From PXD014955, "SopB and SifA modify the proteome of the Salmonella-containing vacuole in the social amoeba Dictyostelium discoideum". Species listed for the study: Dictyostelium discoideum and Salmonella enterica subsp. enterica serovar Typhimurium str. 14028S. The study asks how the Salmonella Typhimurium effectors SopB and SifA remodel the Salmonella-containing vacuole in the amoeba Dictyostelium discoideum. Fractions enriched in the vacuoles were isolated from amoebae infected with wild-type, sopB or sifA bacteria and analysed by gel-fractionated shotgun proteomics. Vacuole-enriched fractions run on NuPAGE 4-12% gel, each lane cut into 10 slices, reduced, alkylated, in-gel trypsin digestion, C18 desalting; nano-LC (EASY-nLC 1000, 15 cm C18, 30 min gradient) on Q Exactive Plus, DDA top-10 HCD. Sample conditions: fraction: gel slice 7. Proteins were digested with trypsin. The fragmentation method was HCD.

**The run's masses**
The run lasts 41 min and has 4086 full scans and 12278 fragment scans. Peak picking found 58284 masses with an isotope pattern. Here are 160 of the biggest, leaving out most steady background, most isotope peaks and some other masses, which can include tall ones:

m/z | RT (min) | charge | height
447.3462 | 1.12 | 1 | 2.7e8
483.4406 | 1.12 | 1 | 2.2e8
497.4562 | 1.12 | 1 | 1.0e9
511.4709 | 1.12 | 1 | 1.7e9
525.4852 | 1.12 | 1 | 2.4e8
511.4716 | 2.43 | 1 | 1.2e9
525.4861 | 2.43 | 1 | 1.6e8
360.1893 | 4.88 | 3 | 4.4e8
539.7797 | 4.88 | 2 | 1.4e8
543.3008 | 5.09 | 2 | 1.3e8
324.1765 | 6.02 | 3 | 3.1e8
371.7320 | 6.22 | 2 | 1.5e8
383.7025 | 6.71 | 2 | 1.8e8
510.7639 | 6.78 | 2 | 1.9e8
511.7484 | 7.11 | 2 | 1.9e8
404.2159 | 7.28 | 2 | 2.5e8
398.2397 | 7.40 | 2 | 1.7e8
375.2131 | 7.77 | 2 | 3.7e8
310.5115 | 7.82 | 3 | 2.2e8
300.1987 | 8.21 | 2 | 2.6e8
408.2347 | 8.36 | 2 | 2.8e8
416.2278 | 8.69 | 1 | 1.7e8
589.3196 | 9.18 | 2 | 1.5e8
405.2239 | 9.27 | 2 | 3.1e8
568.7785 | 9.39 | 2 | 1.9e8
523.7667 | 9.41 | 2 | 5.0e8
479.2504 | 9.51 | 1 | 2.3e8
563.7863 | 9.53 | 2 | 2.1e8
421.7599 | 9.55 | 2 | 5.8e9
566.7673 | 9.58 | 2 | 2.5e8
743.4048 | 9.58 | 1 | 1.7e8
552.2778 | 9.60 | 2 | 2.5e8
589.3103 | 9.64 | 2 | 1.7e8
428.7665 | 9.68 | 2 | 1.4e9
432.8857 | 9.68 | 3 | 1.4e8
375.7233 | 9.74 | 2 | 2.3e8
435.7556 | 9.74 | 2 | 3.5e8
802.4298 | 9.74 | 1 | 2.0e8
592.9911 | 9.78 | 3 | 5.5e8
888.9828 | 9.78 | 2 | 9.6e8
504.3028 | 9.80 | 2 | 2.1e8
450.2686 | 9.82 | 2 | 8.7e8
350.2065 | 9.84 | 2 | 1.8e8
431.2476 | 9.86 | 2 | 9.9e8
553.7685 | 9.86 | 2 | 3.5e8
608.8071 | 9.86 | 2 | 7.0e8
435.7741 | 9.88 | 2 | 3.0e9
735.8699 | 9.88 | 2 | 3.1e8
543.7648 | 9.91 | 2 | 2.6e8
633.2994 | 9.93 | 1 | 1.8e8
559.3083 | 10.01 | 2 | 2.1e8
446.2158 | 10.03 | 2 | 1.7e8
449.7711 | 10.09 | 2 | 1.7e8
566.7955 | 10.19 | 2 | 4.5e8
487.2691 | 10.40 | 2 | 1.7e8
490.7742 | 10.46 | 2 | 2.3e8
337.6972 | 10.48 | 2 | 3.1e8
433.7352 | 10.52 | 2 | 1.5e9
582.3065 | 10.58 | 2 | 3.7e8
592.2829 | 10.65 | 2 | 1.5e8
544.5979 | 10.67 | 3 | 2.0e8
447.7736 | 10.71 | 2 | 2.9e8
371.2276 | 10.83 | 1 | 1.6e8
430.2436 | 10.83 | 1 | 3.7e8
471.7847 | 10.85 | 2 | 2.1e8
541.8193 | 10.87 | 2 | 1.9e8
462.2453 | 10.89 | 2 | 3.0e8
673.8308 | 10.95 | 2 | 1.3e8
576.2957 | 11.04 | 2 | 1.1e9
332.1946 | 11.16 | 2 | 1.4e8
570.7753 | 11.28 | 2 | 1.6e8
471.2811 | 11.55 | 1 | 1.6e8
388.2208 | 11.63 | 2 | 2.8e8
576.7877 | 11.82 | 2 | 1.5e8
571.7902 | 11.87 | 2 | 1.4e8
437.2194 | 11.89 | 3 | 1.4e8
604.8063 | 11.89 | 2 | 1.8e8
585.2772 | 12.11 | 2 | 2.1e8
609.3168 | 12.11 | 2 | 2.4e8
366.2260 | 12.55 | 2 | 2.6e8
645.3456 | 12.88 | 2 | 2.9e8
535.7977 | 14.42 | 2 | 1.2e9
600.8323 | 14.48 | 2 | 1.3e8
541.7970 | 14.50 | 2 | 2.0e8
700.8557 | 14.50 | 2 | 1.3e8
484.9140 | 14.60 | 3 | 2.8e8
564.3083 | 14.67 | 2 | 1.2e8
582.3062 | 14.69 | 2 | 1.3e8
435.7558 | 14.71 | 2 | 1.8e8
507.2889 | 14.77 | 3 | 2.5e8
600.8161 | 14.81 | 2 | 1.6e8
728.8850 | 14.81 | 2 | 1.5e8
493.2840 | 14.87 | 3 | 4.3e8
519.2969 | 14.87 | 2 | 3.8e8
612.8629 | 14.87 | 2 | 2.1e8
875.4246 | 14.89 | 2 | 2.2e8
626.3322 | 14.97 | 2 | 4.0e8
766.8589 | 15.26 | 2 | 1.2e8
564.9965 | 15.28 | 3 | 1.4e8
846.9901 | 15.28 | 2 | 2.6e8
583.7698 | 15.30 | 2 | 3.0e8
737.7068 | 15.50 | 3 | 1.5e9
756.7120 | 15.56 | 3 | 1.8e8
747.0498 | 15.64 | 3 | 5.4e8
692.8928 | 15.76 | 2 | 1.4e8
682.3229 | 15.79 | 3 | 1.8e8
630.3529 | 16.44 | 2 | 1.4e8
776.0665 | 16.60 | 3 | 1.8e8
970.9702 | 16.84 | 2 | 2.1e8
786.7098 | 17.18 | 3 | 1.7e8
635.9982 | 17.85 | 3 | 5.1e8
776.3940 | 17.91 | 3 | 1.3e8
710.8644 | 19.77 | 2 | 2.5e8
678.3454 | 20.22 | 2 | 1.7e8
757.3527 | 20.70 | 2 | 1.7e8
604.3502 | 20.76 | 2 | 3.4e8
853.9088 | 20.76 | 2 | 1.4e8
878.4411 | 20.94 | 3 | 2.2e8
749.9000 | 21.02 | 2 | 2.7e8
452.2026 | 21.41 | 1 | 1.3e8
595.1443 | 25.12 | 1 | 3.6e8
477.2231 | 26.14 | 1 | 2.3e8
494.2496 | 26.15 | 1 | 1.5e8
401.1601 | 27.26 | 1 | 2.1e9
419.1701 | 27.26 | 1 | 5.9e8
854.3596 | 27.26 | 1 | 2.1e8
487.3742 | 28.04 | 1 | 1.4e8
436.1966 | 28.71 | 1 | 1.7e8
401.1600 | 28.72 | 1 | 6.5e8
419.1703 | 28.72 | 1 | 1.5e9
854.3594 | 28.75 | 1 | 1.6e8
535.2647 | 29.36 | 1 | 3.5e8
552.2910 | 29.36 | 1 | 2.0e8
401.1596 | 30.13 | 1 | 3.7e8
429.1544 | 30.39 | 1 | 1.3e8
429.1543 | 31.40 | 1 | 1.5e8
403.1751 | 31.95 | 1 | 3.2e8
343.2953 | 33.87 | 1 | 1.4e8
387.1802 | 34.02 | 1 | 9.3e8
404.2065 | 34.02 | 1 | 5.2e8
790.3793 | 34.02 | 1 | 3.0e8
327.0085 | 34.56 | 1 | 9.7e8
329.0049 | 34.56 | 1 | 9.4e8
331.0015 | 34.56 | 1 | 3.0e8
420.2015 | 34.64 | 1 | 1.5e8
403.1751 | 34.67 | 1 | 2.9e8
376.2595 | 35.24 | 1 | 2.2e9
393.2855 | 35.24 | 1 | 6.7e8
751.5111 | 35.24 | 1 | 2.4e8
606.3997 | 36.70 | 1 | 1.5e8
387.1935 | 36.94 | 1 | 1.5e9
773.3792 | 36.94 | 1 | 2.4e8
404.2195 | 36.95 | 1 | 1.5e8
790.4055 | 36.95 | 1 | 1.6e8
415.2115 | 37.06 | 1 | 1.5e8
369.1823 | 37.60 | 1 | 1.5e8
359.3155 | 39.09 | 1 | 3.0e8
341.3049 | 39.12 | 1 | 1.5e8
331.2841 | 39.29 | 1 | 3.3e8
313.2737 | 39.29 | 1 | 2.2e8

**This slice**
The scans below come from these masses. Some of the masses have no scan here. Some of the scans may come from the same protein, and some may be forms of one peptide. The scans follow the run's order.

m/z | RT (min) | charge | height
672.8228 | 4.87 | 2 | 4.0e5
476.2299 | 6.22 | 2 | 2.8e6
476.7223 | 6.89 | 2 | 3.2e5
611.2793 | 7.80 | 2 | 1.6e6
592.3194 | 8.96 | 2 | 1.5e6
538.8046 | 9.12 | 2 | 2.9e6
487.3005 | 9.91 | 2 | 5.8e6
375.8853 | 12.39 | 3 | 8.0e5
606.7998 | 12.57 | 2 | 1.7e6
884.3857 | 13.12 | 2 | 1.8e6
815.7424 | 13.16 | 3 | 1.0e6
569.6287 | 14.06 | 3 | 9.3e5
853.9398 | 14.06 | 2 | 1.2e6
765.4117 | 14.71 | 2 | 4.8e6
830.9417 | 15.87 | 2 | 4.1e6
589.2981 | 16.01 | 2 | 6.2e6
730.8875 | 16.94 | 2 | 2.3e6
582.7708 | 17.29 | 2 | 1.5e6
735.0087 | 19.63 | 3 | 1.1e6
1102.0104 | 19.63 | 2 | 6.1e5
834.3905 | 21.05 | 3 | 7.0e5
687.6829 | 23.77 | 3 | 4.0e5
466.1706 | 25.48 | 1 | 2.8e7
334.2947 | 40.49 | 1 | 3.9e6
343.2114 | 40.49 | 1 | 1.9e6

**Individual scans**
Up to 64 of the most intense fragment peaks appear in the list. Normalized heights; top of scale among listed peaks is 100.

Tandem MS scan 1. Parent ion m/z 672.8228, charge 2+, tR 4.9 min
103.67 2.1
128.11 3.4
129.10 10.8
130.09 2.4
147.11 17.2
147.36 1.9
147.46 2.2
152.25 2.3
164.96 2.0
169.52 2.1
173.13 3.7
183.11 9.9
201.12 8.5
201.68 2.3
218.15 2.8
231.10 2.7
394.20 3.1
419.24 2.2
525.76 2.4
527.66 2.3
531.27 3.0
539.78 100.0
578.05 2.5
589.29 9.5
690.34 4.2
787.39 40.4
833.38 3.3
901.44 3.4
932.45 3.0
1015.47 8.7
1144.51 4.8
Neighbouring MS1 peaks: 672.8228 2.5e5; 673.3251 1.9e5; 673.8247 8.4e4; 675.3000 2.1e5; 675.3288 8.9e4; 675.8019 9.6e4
Leading candidate: VTEGGNPTGGEGAAK (prob. 0.99)
Protein: Methionine aminopeptidase 2 (metap2, Q55C21)
Fragment ions:
- 787.39: y9
- 147.11: y1
- 129.10: y1-H2O
- 183.11: b2-H2O
- 589.29: y7
- 1015.47: y12
- 201.12: b2
- 1144.51: y13
- 690.34: y8
- 173.13: a2
- 901.44: y10
- 394.20: y9++
- 218.15: y2
- 231.10: internal TE
- 130.09: y1-NH3

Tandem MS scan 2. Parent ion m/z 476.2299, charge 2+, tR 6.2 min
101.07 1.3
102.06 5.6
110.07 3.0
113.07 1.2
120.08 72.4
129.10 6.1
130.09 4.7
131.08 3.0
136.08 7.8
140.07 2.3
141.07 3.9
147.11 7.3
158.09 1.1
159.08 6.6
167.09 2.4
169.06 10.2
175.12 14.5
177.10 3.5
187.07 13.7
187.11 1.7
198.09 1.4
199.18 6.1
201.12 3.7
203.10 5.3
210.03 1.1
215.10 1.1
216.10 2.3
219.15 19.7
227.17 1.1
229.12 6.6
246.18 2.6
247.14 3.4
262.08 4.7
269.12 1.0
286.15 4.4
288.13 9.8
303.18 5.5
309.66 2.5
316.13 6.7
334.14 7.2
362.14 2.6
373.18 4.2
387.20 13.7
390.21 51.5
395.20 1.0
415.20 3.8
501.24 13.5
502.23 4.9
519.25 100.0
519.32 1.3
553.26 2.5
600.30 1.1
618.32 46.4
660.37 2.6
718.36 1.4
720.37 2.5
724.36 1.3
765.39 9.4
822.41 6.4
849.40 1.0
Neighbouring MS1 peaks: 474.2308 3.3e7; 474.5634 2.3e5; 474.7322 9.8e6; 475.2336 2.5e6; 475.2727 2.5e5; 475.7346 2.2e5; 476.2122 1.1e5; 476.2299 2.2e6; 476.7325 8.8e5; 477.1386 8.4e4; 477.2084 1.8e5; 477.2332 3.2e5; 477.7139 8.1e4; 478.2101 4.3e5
Leading candidate: EGFVESQR (prob. 0.99)
Protein: Protein phosphatase 2A catalytic subunit B (pho2B, Q54RD6)
Fragment ions:
- 519.25: y4
- 120.08: F immonium
- 390.21: y3
- 618.32: y5
- 219.15: internal FV-CO
- 175.12: y1
- 187.07: b2
- 501.24: y4-H2O
- 169.06: b2-H2O
- 765.39: y6
- 334.14: b3
- 316.13: b3-H2O
- 229.12: internal VE
- 159.08: a2
- 822.41: y7
- 102.06: a1
- 303.18: y2
- 502.23: y4-NH3
- 286.15: y2-NH3
- 373.18: y3-NH3
- 415.20: b4-H2O
- 201.12: internal VE-CO
- 247.14: internal FV
- 309.66: y5++
- 216.10: internal SQ
- 198.09: internal SQ-H2O
- 101.07: Q immonium
- 158.09: y1-NH3
- 600.30: y5-H2O

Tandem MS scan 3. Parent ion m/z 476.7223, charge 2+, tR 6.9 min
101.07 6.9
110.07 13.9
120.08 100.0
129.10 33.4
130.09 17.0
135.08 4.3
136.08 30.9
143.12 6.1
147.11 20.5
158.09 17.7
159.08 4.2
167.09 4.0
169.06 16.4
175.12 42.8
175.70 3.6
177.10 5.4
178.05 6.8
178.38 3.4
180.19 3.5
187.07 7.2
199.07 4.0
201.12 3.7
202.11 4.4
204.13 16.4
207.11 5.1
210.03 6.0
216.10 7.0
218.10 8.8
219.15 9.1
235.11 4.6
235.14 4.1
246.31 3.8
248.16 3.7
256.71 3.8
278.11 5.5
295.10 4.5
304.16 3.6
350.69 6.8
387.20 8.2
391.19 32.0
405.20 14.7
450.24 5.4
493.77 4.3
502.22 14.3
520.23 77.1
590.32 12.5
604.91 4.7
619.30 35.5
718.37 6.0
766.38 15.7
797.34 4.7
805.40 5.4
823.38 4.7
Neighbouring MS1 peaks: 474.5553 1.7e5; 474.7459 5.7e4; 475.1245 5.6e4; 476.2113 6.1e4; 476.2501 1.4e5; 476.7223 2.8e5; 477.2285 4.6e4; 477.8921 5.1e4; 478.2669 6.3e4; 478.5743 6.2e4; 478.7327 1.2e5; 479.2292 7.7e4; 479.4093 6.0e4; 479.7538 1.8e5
Relative to scan 2, this peptide measures about 0.98 Da heavier. The peaks in common include scan 2's b2 and y1. Shifted by that mass: that scan's y2 to 304.16, y3 to 391.19, y4 to 520.23, y5 to 619.30, y6 to 766.38.
Leading candidate: EGFVESQ[+0.9840]R (prob. 0.99)
Protein: Protein phosphatase 2A catalytic subunit B (pho2B, Q54RD6)
Fragment ions:
- 120.08: F immonium
- 520.23: y4
- 175.12: y1
- 619.30: y5
- 391.19: y3
- 158.09: y1-NH3
- 169.06: b2-H2O
- 766.38: y6
- 502.22: y4-H2O
- 187.07: b2
- 159.08: a2
- 304.16: y2

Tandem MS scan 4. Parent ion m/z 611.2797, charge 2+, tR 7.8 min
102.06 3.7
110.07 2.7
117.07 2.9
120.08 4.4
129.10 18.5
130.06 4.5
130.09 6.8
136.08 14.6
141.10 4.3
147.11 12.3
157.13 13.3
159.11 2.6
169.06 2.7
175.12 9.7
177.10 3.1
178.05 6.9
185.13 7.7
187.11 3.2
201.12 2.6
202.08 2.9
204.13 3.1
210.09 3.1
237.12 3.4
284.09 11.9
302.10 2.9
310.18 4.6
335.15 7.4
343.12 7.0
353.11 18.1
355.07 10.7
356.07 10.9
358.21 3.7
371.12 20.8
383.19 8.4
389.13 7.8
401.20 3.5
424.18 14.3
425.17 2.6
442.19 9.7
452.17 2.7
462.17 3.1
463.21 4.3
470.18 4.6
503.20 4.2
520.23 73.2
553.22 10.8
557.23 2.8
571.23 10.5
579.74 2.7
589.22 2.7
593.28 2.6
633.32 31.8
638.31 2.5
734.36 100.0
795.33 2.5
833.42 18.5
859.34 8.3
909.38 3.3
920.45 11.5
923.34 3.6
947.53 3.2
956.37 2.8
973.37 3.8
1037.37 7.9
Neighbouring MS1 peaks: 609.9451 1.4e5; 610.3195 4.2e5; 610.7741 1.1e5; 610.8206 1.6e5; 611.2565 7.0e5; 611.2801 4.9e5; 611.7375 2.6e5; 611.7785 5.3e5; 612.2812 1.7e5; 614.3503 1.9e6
Leading candidate: EGDSVTIGQC[+57.0215]R (prob. 0.99)
Protein: Small ribosomal subunit protein uS17 (rps11, Q54S90)
Fragment ions:
- 734.36: y6
- 520.23: y4
- 633.32: y5
- 371.12: b4-H2O
- 833.42: y7
- 284.09: b3-H2O
- 920.45: y8
- 571.23: b6-H2O
- 175.12: y1
- 389.13: b4
- 335.15: y2
- 470.18: b5-H2O
- 463.21: y3
- 503.20: y4-NH3
- 102.06: a1
- 187.11: internal SV
- 302.10: b3
- 169.06: b2-H2O
- 201.12: internal VT
- 159.11: internal SV-CO

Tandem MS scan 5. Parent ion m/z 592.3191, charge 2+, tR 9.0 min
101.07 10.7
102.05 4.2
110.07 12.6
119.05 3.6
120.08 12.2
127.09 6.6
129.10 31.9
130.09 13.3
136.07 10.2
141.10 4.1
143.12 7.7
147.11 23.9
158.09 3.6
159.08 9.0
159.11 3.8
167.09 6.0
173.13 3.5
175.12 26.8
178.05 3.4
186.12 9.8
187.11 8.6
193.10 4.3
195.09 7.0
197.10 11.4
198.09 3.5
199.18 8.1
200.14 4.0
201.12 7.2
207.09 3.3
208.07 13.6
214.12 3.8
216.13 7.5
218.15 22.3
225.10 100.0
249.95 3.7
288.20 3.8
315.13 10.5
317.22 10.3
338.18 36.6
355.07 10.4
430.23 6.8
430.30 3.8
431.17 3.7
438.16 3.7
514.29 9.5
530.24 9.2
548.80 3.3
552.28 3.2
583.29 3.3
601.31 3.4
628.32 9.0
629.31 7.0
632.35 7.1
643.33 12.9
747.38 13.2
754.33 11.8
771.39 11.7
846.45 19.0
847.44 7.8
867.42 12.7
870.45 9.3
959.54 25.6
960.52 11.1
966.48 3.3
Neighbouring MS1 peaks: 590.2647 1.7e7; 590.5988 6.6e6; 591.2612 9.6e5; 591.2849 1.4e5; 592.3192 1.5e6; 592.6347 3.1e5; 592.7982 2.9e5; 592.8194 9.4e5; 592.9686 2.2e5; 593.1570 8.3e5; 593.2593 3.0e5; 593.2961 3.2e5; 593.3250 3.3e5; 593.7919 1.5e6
Leading candidate: SHLVDSDLVAK (prob. 0.99)
Protein: Dolichyl-phosphate beta-glucosyltransferase (alg5, Q54J42)
Fragment ions:
- 225.10: b2
- 338.18: b3
- 129.10: y1-H2O
- 959.54: y9
- 147.11: y1
- 218.15: y2
- 846.45: y8
- 130.09: y1-NH3
- 747.38: y7
- 867.42: b8
- 110.07: H immonium
- 754.33: b7
- 197.10: a2
- 317.22: y3
- 201.12: y2-NH3
- 632.35: y6
- 200.14: y2-H2O
- 430.30: y4
- 431.17: internal DSDL
- 966.48: b9
- 207.09: b2-H2O
- 548.80: y10++
- 552.28: b5

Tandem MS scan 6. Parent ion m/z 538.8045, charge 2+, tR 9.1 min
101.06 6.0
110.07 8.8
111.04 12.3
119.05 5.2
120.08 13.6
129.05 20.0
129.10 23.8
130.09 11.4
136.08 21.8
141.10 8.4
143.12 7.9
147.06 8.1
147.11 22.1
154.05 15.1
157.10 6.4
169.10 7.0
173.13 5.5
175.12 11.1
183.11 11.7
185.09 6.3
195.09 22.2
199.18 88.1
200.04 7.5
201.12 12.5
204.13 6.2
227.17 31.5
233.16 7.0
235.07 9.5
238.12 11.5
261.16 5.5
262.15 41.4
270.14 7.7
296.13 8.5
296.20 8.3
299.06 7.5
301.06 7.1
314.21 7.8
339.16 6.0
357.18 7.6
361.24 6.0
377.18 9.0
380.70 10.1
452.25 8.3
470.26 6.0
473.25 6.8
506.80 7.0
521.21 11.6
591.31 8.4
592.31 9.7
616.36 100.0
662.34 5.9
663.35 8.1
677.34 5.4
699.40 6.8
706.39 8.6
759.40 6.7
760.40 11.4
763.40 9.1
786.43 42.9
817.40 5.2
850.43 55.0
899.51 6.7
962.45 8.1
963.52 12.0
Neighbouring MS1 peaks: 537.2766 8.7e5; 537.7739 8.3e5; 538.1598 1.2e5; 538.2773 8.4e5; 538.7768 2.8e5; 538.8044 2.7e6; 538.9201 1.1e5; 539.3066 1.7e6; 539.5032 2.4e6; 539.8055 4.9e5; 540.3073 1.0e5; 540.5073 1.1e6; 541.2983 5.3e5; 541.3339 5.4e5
Leading candidate: ILSM[+15.9949]PGTTIK (prob. 0.99)
Protein: Fatty acyl-CoA synthetase A (fcsA, Q55DR6)
Fragment ions:
- 616.36: y6
- 199.18: a2
- 850.43: y8
- 786.43: y8-CH4SO
- 227.17: b2
- 129.10: y1-H2O
- 147.11: y1
- 963.52: y9
- 130.09: y1-NH3
- 763.40: y7
- 296.20: b3-H2O
- 314.21: b3
- 357.18: internal PGTT
- 506.80: precursor-CH4SO++
- 473.25: y9-H2O++
- 699.40: y7-CH4SO
- 470.26: internal PGTTI
- 361.24: y3
- 817.40: b8

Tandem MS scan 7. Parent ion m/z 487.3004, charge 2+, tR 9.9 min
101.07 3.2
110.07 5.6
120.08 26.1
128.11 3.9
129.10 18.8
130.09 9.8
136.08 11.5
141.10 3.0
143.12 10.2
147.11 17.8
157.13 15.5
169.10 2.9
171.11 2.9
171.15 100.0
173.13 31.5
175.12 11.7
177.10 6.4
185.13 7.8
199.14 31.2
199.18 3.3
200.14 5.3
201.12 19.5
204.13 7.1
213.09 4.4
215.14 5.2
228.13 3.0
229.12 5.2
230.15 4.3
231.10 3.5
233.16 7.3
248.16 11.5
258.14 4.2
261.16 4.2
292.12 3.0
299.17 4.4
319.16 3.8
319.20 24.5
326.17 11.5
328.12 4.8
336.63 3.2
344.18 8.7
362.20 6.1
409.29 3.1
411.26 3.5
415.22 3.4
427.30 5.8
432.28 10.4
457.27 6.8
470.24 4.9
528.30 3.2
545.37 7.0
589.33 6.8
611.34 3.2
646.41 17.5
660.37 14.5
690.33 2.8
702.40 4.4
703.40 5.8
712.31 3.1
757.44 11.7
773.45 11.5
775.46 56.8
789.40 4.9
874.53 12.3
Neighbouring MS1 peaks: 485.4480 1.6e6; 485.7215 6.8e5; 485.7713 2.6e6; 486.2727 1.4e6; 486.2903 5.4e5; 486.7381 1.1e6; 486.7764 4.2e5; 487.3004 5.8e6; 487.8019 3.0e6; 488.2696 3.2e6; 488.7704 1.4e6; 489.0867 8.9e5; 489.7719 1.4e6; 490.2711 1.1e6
Leading candidate: VVETLIATK (prob. 0.99)
Protein: Nascent polypeptide-associated complex subunit alpha (nacA, Q54U07)
Fragment ions:
- 171.15: a2
- 775.46: y7
- 199.14: b2
- 319.20: y3
- 201.12: internal VE-CO
- 129.10: y1-H2O
- 147.11: y1
- 646.41: y6
- 157.13: internal IA-CO
- 874.53: y8
- 757.44: y7-H2O
- 248.16: y2
- 326.17: internal ETL-H2O
- 432.28: y4
- 130.09: y1-NH3
- 344.18: internal ETL
- 185.13: internal IA
- 545.37: y5
- 457.27: internal ETLI
- 229.12: internal VE
- 215.14: internal TL
- 213.09: internal ET-H2O
- 230.15: y2-H2O
- 231.10: internal ET

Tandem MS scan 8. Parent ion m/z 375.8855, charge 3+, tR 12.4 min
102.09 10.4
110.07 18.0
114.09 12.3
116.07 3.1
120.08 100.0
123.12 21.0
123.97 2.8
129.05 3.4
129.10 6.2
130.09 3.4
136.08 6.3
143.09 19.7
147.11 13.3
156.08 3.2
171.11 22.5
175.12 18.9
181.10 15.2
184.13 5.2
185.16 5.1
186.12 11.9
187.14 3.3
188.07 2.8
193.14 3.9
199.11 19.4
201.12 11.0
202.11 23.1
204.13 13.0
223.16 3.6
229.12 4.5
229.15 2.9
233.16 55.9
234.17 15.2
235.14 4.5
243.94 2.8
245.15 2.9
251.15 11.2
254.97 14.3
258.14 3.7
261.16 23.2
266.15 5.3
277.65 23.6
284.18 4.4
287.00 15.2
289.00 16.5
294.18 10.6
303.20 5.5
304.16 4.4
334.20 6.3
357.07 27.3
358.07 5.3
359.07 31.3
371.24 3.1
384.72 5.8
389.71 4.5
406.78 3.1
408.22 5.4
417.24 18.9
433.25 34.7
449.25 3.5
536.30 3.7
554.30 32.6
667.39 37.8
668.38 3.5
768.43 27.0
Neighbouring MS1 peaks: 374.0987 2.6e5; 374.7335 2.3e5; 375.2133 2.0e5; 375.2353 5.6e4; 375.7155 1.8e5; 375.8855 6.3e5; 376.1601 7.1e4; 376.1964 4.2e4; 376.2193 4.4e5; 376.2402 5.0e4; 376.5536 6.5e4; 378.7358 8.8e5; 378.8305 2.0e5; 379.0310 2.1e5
Leading candidate: IFPTLHIER (prob. 0.99)
Protein: Dolichyl-phosphate beta-glucosyltransferase (alg5, Q54J42)
Fragment ions:
- 120.08: F immonium
- 233.16: a2
- 667.39: y5
- 433.25: y7++
- 554.30: y4
- 768.43: y6
- 277.65: y4++
- 261.16: b2
- 171.11: internal PT-CO
- 199.11: internal PT
- 175.12: y1
- 417.24: y3
- 110.07: H immonium
- 181.10: internal PT-H2O
- 251.15: internal LH
- 334.20: y5++
- 384.72: y6++
- 304.16: y2
- 223.16: internal LH-CO
- 449.25: internal PTLH

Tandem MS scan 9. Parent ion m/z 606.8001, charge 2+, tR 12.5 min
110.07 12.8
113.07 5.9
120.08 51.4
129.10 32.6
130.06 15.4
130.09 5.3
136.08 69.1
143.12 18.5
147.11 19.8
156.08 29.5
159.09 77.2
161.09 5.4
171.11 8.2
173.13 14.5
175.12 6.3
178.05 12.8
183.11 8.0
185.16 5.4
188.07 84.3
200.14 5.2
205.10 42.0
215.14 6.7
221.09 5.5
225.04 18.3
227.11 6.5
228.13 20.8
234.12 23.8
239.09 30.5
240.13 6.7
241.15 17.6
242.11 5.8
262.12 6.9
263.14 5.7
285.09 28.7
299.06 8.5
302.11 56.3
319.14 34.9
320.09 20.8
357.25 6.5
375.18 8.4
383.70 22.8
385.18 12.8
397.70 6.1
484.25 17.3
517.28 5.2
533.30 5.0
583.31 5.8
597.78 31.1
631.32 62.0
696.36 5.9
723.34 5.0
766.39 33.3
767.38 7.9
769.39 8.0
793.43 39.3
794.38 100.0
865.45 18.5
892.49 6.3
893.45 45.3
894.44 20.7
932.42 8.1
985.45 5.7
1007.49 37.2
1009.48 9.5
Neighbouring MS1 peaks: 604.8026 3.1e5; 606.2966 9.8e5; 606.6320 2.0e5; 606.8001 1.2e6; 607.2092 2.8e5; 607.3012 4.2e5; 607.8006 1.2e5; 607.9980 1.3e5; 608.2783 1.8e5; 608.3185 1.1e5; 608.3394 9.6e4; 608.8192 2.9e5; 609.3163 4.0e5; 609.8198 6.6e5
Leading candidate: not identified

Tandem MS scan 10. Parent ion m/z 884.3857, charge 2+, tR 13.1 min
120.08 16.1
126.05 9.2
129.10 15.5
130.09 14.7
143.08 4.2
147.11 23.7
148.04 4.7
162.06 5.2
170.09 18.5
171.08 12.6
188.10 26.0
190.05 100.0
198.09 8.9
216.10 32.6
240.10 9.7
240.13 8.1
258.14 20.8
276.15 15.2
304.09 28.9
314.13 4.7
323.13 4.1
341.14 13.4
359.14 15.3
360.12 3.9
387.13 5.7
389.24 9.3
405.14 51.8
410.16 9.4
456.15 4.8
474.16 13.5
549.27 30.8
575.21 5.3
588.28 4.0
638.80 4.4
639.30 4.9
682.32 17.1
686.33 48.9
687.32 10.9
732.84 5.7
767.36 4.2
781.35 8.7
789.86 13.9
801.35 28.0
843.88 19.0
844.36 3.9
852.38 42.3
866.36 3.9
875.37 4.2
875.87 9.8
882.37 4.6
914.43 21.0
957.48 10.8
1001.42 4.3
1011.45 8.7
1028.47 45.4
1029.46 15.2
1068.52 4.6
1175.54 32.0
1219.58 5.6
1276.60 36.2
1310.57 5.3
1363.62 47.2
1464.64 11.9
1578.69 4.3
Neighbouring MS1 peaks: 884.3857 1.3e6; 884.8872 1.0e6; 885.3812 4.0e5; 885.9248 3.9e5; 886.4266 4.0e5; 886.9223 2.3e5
Leading candidate: [+42.0106]-M[+15.9949]NTSTFNLDHC[+57.0215]IEK (prob. 0.99)
Protein: Protein phosphatase 2A catalytic subunit B (pho2B, Q54RD6)
Fragment ions:
- 190.05: b1
- 405.14: b3
- 686.33: y5
- 1363.62: y11
- 1028.47: y8
- 852.38: precursor-CH4SO++
- 1276.60: y10
- 216.10: internal NT
- 1175.54: y9
- 549.27: y4
- 304.09: b2
- 801.35: y6
- 188.10: internal NT-CO
- 147.11: y1
- 914.43: y7
- 258.14: y2-H2O
- 682.32: y11++
- 120.08: F immonium
- 129.10: y1-H2O
- 276.15: y2
- 130.09: y1-NH3
- 789.86: y13++
- 474.16: b4-H2O
- 341.14: b3-CH4SO
- 875.87: precursor-NH3++
- 240.10: b2-CH4SO
- 389.24: y3
- 198.09: internal NT-H2O
- 1011.45: y8-NH3
- 781.35: y13-NH3++
- 387.13: b3-H2O
- 732.84: y12++
- 575.21: b5-H2O
- 162.06: a1
- 639.30: y10++ isotope
- 638.80: y10++
- 875.37: precursor-H2O++
- 588.28: y9++

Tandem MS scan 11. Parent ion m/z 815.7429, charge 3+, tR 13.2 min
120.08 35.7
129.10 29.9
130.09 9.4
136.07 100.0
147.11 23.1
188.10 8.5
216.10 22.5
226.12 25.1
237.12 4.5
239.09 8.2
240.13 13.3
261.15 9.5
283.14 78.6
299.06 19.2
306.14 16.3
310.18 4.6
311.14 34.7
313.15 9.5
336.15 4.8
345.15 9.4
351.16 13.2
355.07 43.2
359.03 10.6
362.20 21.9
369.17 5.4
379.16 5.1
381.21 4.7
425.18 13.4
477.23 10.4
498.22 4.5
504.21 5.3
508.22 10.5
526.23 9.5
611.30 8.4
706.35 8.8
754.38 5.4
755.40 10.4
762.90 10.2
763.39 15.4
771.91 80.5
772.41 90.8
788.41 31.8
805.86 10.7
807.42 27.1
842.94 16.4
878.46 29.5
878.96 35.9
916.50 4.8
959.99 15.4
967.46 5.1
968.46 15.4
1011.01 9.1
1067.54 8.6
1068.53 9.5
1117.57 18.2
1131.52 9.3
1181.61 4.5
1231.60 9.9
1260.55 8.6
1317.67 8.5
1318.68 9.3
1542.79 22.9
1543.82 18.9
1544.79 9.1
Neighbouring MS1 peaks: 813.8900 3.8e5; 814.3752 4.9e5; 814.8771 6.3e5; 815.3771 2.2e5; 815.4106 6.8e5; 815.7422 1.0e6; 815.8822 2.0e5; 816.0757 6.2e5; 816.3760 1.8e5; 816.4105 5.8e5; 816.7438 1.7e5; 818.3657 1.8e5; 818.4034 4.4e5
Leading candidate: YFNTYAAAPQSLSNKPTLDTNK with an M+1 precursor (prob. 0.99)
Protein: Protein phosphatase 2A catalytic subunit B (pho2B, Q54RD6)
Fragment ions:
- 136.07: Y immonium
- 772.41: y14++ isotope
- 771.91: y14++
- 283.14: a2
- 878.96: y17++ isotope
- 120.08: F immonium
- 311.14: b2
- 788.41: y7
- 129.10: y1-H2O
- 878.46: y17++
- 807.42: y15++
- 226.12: internal PQ
- 147.11: y1
- 1542.79: y14
- 216.10: internal NT
- 362.20: y3
- 1117.57: y10
- 842.94: y16++
- 306.14: internal YAA
- 763.39: y14-NH3++
- 959.99: y18++
- 425.18: b3
- 240.13: internal AAP
- 508.22: b4-H2O
- 477.23: y4
- 762.90: y14-H2O++
- 261.15: y2
- 526.23: b4
- 313.15: internal PQS
- 130.09: y1-NH3
- 1067.54: y20++
- 188.10: internal NT-CO
- 379.16: internal NTY
- 336.15: internal TYA
- 916.50: y8

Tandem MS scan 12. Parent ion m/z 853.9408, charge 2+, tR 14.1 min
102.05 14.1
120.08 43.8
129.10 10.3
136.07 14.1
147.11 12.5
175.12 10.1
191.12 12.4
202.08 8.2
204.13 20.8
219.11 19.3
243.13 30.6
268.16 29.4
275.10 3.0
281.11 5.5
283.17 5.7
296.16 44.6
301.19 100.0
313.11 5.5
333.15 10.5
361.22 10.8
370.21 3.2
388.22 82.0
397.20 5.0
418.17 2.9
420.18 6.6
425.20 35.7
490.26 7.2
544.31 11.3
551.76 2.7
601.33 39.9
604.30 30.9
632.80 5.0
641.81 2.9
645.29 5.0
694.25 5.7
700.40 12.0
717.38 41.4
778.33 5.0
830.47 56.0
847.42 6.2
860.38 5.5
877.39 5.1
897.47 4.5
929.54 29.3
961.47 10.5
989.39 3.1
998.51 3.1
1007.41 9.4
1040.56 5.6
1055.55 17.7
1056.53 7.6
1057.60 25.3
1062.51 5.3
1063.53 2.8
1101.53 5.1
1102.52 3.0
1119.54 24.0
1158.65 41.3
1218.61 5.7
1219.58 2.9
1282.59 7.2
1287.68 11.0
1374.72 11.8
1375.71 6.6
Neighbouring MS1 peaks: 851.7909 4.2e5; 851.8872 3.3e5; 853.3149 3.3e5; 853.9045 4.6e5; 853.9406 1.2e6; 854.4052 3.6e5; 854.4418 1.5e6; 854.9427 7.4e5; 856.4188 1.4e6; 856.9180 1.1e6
Leading candidate: FANSETQVIINESVR (prob. 0.99)
Protein: Ribose-phosphate pyrophosphokinase B (prsB, Q75JN8)
Fragment ions:
- 830.47: y7
- 120.08: F immonium
- 717.38: y6
- 1158.65: y10
- 604.30: y5
- 929.54: y8
- 1057.60: y9
- 219.11: b2
- 102.05: E immonium
- 191.12: a2
- 1374.72: y12
- 1287.68: y11
- 361.22: y3
- 333.15: b3
- 175.12: y1
- 490.26: y4
- 420.18: b4
- 1040.56: y9-NH3
- 860.38: b8-NH3
- 877.39: b8
- 778.33: b7

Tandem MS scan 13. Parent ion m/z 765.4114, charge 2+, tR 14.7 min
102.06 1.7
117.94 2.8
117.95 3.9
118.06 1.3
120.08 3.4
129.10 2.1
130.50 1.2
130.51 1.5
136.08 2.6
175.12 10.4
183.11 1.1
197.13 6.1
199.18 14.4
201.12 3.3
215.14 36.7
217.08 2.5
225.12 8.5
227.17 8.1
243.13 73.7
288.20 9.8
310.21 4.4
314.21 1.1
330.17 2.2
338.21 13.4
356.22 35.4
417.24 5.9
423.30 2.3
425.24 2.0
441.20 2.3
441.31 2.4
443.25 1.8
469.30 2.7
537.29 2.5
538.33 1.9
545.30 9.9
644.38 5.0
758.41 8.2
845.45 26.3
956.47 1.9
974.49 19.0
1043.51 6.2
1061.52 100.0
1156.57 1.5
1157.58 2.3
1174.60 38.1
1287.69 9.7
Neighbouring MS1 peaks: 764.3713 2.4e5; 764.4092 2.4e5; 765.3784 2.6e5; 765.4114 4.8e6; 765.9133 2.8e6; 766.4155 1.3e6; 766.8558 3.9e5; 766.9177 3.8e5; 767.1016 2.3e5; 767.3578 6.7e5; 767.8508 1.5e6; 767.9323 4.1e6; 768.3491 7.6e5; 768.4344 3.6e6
Leading candidate: ELLISESNVQEIR (prob. 0.99)
Protein: Protein phosphatase 2A catalytic subunit B (pho2B, Q54RD6)
Fragment ions:
- 1061.52: y9
- 243.13: b2
- 1174.60: y10
- 215.14: a2
- 356.22: b3
- 845.45: y7
- 974.49: y8
- 199.18: internal LL-CO
- 338.21: b3-H2O
- 175.12: y1
- 545.30: y4
- 288.20: y2
- 1287.69: y11
- 225.12: b2-H2O
- 758.41: y6
- 227.17: internal LL
- 1043.51: y9-H2O
- 417.24: y3
- 644.38: y5
- 201.12: internal IS
- 469.30: b4
- 217.08: internal SE
- 441.31: a4
- 1157.58: y10-NH3
- 330.17: internal ISE
- 956.47: y8-H2O
- 538.33: b5-H2O
- 443.25: internal LISE
- 102.06: a1
- 314.21: internal LIS
- 183.11: internal IS-H2O

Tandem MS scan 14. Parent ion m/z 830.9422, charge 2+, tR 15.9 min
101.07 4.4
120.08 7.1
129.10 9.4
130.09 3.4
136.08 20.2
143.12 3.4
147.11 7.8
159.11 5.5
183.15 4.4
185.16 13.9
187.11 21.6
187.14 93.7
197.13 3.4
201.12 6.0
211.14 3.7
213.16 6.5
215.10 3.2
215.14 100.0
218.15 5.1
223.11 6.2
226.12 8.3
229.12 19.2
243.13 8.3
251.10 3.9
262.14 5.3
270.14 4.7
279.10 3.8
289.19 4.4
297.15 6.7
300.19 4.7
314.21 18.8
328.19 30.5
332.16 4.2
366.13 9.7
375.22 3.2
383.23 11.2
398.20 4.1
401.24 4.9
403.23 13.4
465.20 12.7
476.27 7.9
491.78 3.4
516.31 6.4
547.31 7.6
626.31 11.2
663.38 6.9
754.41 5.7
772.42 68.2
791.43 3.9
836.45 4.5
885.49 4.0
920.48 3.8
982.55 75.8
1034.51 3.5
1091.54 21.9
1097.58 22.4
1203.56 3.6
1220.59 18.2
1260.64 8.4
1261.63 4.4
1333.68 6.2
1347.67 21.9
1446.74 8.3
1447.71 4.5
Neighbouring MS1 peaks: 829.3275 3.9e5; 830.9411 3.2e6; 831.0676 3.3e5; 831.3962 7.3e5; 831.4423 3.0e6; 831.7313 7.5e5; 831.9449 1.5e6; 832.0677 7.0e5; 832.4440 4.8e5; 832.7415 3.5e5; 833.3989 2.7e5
Leading candidate: TIVSYDPLPQATLDK (prob. 0.99)
Protein: Fatty acyl-CoA synthetase A (fcsA, Q55DR6)
Fragment ions:
- 215.14: b2
- 187.14: a2
- 982.55: y9
- 772.42: y7
- 1097.58: y10
- 1347.67: y12
- 187.11: internal VS
- 136.08: Y immonium
- 229.12: internal LD
- 314.21: b3
- 185.16: internal IV-CO
- 465.20: internal VSYD
- 626.31: internal PQATLD
- 383.23: b4-H2O
- 366.13: internal SYD
- 129.10: y1-H2O
- 1260.64: y11
- 226.12: internal PQ
- 1446.74: y13
- 476.27: y4
- 147.11: y1
- 547.31: y5
- 297.15: internal PQA
- 213.16: internal IV
- 223.11: internal SY-CO
- 201.12: internal LD-CO
- 754.41: y7-H2O
- 159.11: internal VS-CO
- 262.14: y2
- 401.24: b4
- 300.19: internal IVS
- 101.07: Q immonium
- 183.15: internal PL-CO
- 398.20: internal PQAT
- 885.49: y8
- 251.10: internal SY
- 279.10: internal YD
- 211.14: internal PL
- 130.09: y1-NH3
- 491.78: y9++
- 197.13: b2-H2O
- 375.22: y3

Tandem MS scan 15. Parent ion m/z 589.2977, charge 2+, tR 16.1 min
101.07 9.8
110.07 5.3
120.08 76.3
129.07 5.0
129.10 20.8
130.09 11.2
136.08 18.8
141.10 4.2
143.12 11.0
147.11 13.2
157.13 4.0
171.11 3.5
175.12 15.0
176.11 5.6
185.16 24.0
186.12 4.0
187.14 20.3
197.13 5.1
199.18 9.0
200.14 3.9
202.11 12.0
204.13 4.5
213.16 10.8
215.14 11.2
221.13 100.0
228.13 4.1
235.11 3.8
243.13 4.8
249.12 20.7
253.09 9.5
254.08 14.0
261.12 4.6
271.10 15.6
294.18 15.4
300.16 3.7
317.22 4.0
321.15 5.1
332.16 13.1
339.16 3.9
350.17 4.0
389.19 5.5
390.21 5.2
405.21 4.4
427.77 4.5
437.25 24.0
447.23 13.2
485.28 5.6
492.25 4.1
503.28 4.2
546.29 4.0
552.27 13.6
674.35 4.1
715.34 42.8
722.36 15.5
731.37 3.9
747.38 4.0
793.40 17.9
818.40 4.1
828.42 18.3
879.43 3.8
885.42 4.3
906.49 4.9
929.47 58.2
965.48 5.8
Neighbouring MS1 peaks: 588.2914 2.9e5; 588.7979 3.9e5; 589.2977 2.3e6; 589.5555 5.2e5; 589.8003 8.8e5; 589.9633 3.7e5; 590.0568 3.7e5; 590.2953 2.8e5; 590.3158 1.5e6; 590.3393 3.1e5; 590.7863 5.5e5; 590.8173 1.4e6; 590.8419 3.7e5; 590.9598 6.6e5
Leading candidate: TFTLYDVYR (prob. 0.95)
Protein: Fatty acyl-CoA synthetase A (fcsA, Q55DR6)
Fragment ions:
- 221.13: a2
- 120.08: F immonium
- 929.47: y7
- 715.34: y5
- 437.25: y3
- 249.12: b2
- 187.14: internal TL-CO
- 136.08: Y immonium
- 828.42: y6
- 175.12: y1
- 552.27: y4
- 332.16: b3-H2O
- 215.14: internal TL
- 197.13: internal TL-H2O
- 321.15: y2-NH3
- 350.17: b3

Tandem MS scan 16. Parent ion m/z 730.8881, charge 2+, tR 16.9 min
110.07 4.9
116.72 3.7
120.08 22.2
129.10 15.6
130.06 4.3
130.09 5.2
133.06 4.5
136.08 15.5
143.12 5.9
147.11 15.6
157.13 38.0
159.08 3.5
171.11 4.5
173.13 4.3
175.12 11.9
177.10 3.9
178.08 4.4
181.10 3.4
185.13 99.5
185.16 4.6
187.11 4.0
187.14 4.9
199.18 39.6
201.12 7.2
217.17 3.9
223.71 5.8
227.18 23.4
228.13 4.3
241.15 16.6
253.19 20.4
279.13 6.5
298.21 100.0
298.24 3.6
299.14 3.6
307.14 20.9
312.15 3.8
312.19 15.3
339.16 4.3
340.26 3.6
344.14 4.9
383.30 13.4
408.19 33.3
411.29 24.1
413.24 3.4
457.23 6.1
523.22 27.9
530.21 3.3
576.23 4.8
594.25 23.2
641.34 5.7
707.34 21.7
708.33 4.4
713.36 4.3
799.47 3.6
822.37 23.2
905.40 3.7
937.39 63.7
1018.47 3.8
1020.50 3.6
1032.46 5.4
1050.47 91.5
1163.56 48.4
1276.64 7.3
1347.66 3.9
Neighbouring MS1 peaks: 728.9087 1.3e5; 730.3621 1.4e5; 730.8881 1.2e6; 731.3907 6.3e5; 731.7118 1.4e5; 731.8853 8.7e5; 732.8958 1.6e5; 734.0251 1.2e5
Leading candidate: IAIIIDDIADTC[+57.0215]K (prob. 0.99)
Protein: Ribose-phosphate pyrophosphokinase B (prsB, Q75JN8)
Fragment ions:
- 298.21: b3
- 185.13: b2
- 1050.47: y9
- 937.39: y8
- 1163.56: y10
- 199.18: internal II-CO
- 157.13: a2
- 408.19: y3
- 523.22: y4
- 411.29: b4
- 227.18: internal II
- 594.25: y5
- 822.37: y7
- 707.34: y6
- 307.14: y2
- 147.11: y1
- 129.10: y1-H2O
- 383.30: a4
- 1276.64: y11
- 457.23: internal IIDD
- 1032.46: y9-H2O
- 130.09: y1-NH3
- 344.14: internal IDD
- 340.26: internal III

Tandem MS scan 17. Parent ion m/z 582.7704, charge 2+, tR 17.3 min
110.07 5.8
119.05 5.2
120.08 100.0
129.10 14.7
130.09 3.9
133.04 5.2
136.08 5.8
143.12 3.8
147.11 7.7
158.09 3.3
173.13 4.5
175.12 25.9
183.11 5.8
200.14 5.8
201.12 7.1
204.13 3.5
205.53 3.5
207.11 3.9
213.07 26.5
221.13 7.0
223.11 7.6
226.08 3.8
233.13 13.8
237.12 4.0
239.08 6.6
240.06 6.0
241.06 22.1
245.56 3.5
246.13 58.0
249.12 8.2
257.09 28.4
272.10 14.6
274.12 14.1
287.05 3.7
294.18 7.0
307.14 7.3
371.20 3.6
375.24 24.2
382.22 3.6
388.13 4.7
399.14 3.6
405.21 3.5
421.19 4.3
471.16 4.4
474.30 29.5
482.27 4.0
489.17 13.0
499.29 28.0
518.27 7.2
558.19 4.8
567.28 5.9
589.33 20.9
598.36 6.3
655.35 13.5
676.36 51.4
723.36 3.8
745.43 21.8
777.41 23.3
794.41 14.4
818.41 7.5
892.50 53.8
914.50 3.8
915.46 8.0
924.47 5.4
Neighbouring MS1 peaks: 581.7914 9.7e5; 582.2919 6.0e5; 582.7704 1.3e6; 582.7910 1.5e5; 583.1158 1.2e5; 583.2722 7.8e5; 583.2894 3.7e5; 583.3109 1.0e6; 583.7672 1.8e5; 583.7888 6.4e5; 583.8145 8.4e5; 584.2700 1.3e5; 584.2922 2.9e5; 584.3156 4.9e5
Leading candidate: C[+39.9949]PFTSDVSIR (prob. 0.75)
Protein: Small ribosomal subunit protein uS17 (rps11, Q54S90), if the peptide is right
Fragment ions:
- 120.08: F immonium
- 676.36: y6
- 474.30: y4
- 213.07: a2
- 175.12: y1
- 375.24: y3
- 777.41: y7
- 241.06: b2
- 589.33: y5
- 489.17: b4
- 249.12: internal FT
- 201.12: internal SI
- 221.13: internal FT-CO
- 183.11: internal SI-H2O
- 924.47: y8
- 558.19: b5-H2O
- 388.13: b3
- 173.13: internal SI-CO
- 471.16: b4-H2O
- 158.09: y1-NH3

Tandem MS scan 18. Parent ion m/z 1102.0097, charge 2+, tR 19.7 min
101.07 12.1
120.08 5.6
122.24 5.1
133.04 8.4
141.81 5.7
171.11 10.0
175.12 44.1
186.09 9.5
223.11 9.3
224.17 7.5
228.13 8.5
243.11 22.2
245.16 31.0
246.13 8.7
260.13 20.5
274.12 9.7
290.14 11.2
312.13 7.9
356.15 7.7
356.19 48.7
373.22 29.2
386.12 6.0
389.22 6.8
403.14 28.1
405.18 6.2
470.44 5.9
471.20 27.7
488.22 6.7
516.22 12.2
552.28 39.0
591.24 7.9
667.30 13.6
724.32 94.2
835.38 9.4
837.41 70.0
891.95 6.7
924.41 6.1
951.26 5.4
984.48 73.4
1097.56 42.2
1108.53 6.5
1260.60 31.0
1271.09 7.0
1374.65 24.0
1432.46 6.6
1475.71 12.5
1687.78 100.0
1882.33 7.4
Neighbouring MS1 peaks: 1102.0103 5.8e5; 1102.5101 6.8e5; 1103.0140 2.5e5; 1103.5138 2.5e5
Leading candidate: IGGQC[+57.0215]PDTNYLFLGDYVDR (prob. 0.99)
Protein: Protein phosphatase 2A catalytic subunit B (pho2B, Q54RD6)
Fragment ions:
- 1687.78: y14
- 724.32: y6
- 984.48: y8
- 837.41: y7
- 356.19: b4
- 175.12: y1
- 1097.56: y9
- 552.28: y4
- 1260.60: y10
- 403.14: internal GGQC[+57.0215]
- 1374.65: y11
- 243.11: internal GGQ
- 667.30: y5
- 1475.71: y12
- 516.22: b5
- 101.07: Q immonium
- 290.14: y2
- 171.11: b2
- 186.09: internal GQ
- 835.38: y14-H2O++
- 228.13: b3
- 133.04: C(cam) immonium
- 591.24: internal PDTNY
- 389.22: y3
- 924.41: y15++
- 120.08: F immonium

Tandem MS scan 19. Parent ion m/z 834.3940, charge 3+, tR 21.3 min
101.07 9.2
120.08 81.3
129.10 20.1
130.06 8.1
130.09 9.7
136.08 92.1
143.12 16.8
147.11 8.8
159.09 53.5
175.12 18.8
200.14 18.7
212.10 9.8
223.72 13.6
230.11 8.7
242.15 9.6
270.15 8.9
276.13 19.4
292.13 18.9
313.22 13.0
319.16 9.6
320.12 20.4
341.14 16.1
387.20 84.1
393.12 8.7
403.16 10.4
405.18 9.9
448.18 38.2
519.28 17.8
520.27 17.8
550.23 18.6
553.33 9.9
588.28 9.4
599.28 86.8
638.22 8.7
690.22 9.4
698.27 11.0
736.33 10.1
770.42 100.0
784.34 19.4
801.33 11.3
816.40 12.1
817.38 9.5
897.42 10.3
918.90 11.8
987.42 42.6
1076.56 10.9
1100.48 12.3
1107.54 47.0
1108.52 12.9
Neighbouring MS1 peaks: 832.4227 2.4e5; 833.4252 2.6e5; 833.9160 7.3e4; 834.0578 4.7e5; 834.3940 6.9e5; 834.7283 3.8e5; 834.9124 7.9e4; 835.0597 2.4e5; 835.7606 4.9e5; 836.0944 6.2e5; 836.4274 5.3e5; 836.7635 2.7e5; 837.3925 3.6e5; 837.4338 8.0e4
Leading candidate: FQEVPNEGALSDILWSDPDPDR with an M+1 precursor (prob. 0.90)
Protein: Protein phosphatase 2A catalytic subunit B (pho2B, Q54RD6)
Fragment ions:
- 599.28: y5
- 387.20: y3
- 120.08: F immonium
- 159.09: W immonium
- 987.42: y8
- 276.13: b2
- 175.12: y1
- 341.14: internal PNE
- 801.33: y7
- 405.18: b3
- 242.15: internal GAL
- 101.07: Q immonium

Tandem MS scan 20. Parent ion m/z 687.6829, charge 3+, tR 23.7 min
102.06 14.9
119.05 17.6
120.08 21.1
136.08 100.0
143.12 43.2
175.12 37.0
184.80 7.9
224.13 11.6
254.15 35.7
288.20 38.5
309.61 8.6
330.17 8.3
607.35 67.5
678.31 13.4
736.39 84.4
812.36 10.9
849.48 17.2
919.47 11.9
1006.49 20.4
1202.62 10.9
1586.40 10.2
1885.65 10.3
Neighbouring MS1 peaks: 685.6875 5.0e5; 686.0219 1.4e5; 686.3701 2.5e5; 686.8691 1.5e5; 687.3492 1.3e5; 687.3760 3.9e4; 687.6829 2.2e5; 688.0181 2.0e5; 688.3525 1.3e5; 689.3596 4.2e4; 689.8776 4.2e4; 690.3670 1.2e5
Leading candidate: LSQGEYVAAEYLESVFVR with an M+1 precursor (prob. 0.90)
Protein: Fatty acyl-CoA synthetase A (fcsA, Q55DR6)
Fragment ions:
- 136.08: Y immonium
- 736.39: y6
- 607.35: y5
- 175.12: y1
- 120.08: F immonium
- 849.48: y7
- 102.06: E immonium
- 678.31: b6
- 919.47: b9
- 330.17: internal LES

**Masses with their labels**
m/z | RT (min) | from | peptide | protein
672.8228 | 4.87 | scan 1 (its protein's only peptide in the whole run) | VTEGGNPTGGEGAAK | metap2 (rests on one peptide)
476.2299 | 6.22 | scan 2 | EGFVESQR | pho2B
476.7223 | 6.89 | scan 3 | EGFVESQ[+0.9840]R | pho2B
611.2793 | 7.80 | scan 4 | EGDSVTIGQC[+57.0215]R | rps11
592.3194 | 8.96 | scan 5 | SHLVDSDLVAK | alg5
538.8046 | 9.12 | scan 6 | ILSM[+15.9949]PGTTIK | fcsA
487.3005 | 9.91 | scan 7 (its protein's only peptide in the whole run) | VVETLIATK | nacA (rests on one peptide)
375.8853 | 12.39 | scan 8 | IFPTLHIER | alg5
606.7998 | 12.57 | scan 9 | not assigned | -
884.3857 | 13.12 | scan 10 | [+42.0106]-M[+15.9949]NTSTFNLDHC[+57.0215]IEK | pho2B
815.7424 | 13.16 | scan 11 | YFNTYAAAPQSLSNKPTLDTNK with an M+1 precursor | pho2B
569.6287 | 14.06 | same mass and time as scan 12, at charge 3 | FANSETQVIINESVR | prsB
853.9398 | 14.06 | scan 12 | FANSETQVIINESVR | prsB
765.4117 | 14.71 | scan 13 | ELLISESNVQEIR | pho2B
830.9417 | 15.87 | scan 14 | TIVSYDPLPQATLDK | fcsA
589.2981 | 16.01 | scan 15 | TFTLYDVYR | fcsA
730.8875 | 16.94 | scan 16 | IAIIIDDIADTC[+57.0215]K | prsB
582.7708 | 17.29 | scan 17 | C[+39.9949]PFTSDVSIR (uncertain) | rps11, if the peptide is right
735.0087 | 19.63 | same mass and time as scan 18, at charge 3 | IGGQC[+57.0215]PDTNYLFLGDYVDR | pho2B
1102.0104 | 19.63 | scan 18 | IGGQC[+57.0215]PDTNYLFLGDYVDR | pho2B
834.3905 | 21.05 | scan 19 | FQEVPNEGALSDILWSDPDPDR with an M+1 precursor | pho2B
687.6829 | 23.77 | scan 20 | LSQGEYVAAEYLESVFVR with an M+1 precursor | fcsA
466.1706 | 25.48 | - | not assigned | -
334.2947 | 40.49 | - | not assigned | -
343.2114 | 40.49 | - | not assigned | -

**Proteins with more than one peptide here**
- Scans 2, 3, 10, 11, 13, 18 and 19: 6 peptides of Protein phosphatase 2A catalytic subunit B (pho2B, Q54RD6). These scans cover residues 1-14, 35-47, 69-87, 184-213 and 284-305 of its 312 residues.
- Scans 5 and 8: 2 peptides of Dolichyl-phosphate beta-glucosyltransferase (alg5, Q54J42). These scans cover residues 205-215 and 257-265 of its 327 residues.
- Scans 6, 14, 15 and 20: 4 peptides of Fatty acyl-CoA synthetase A (fcsA, Q55DR6). These scans cover residues 53-61, 173-197 and 523-540 of its 667 residues.
- Scans 12 and 16: 2 peptides of Ribose-phosphate pyrophosphokinase B (prsB, Q75JN8). These scans cover residues 37-51 and 230-242 of its 329 residues.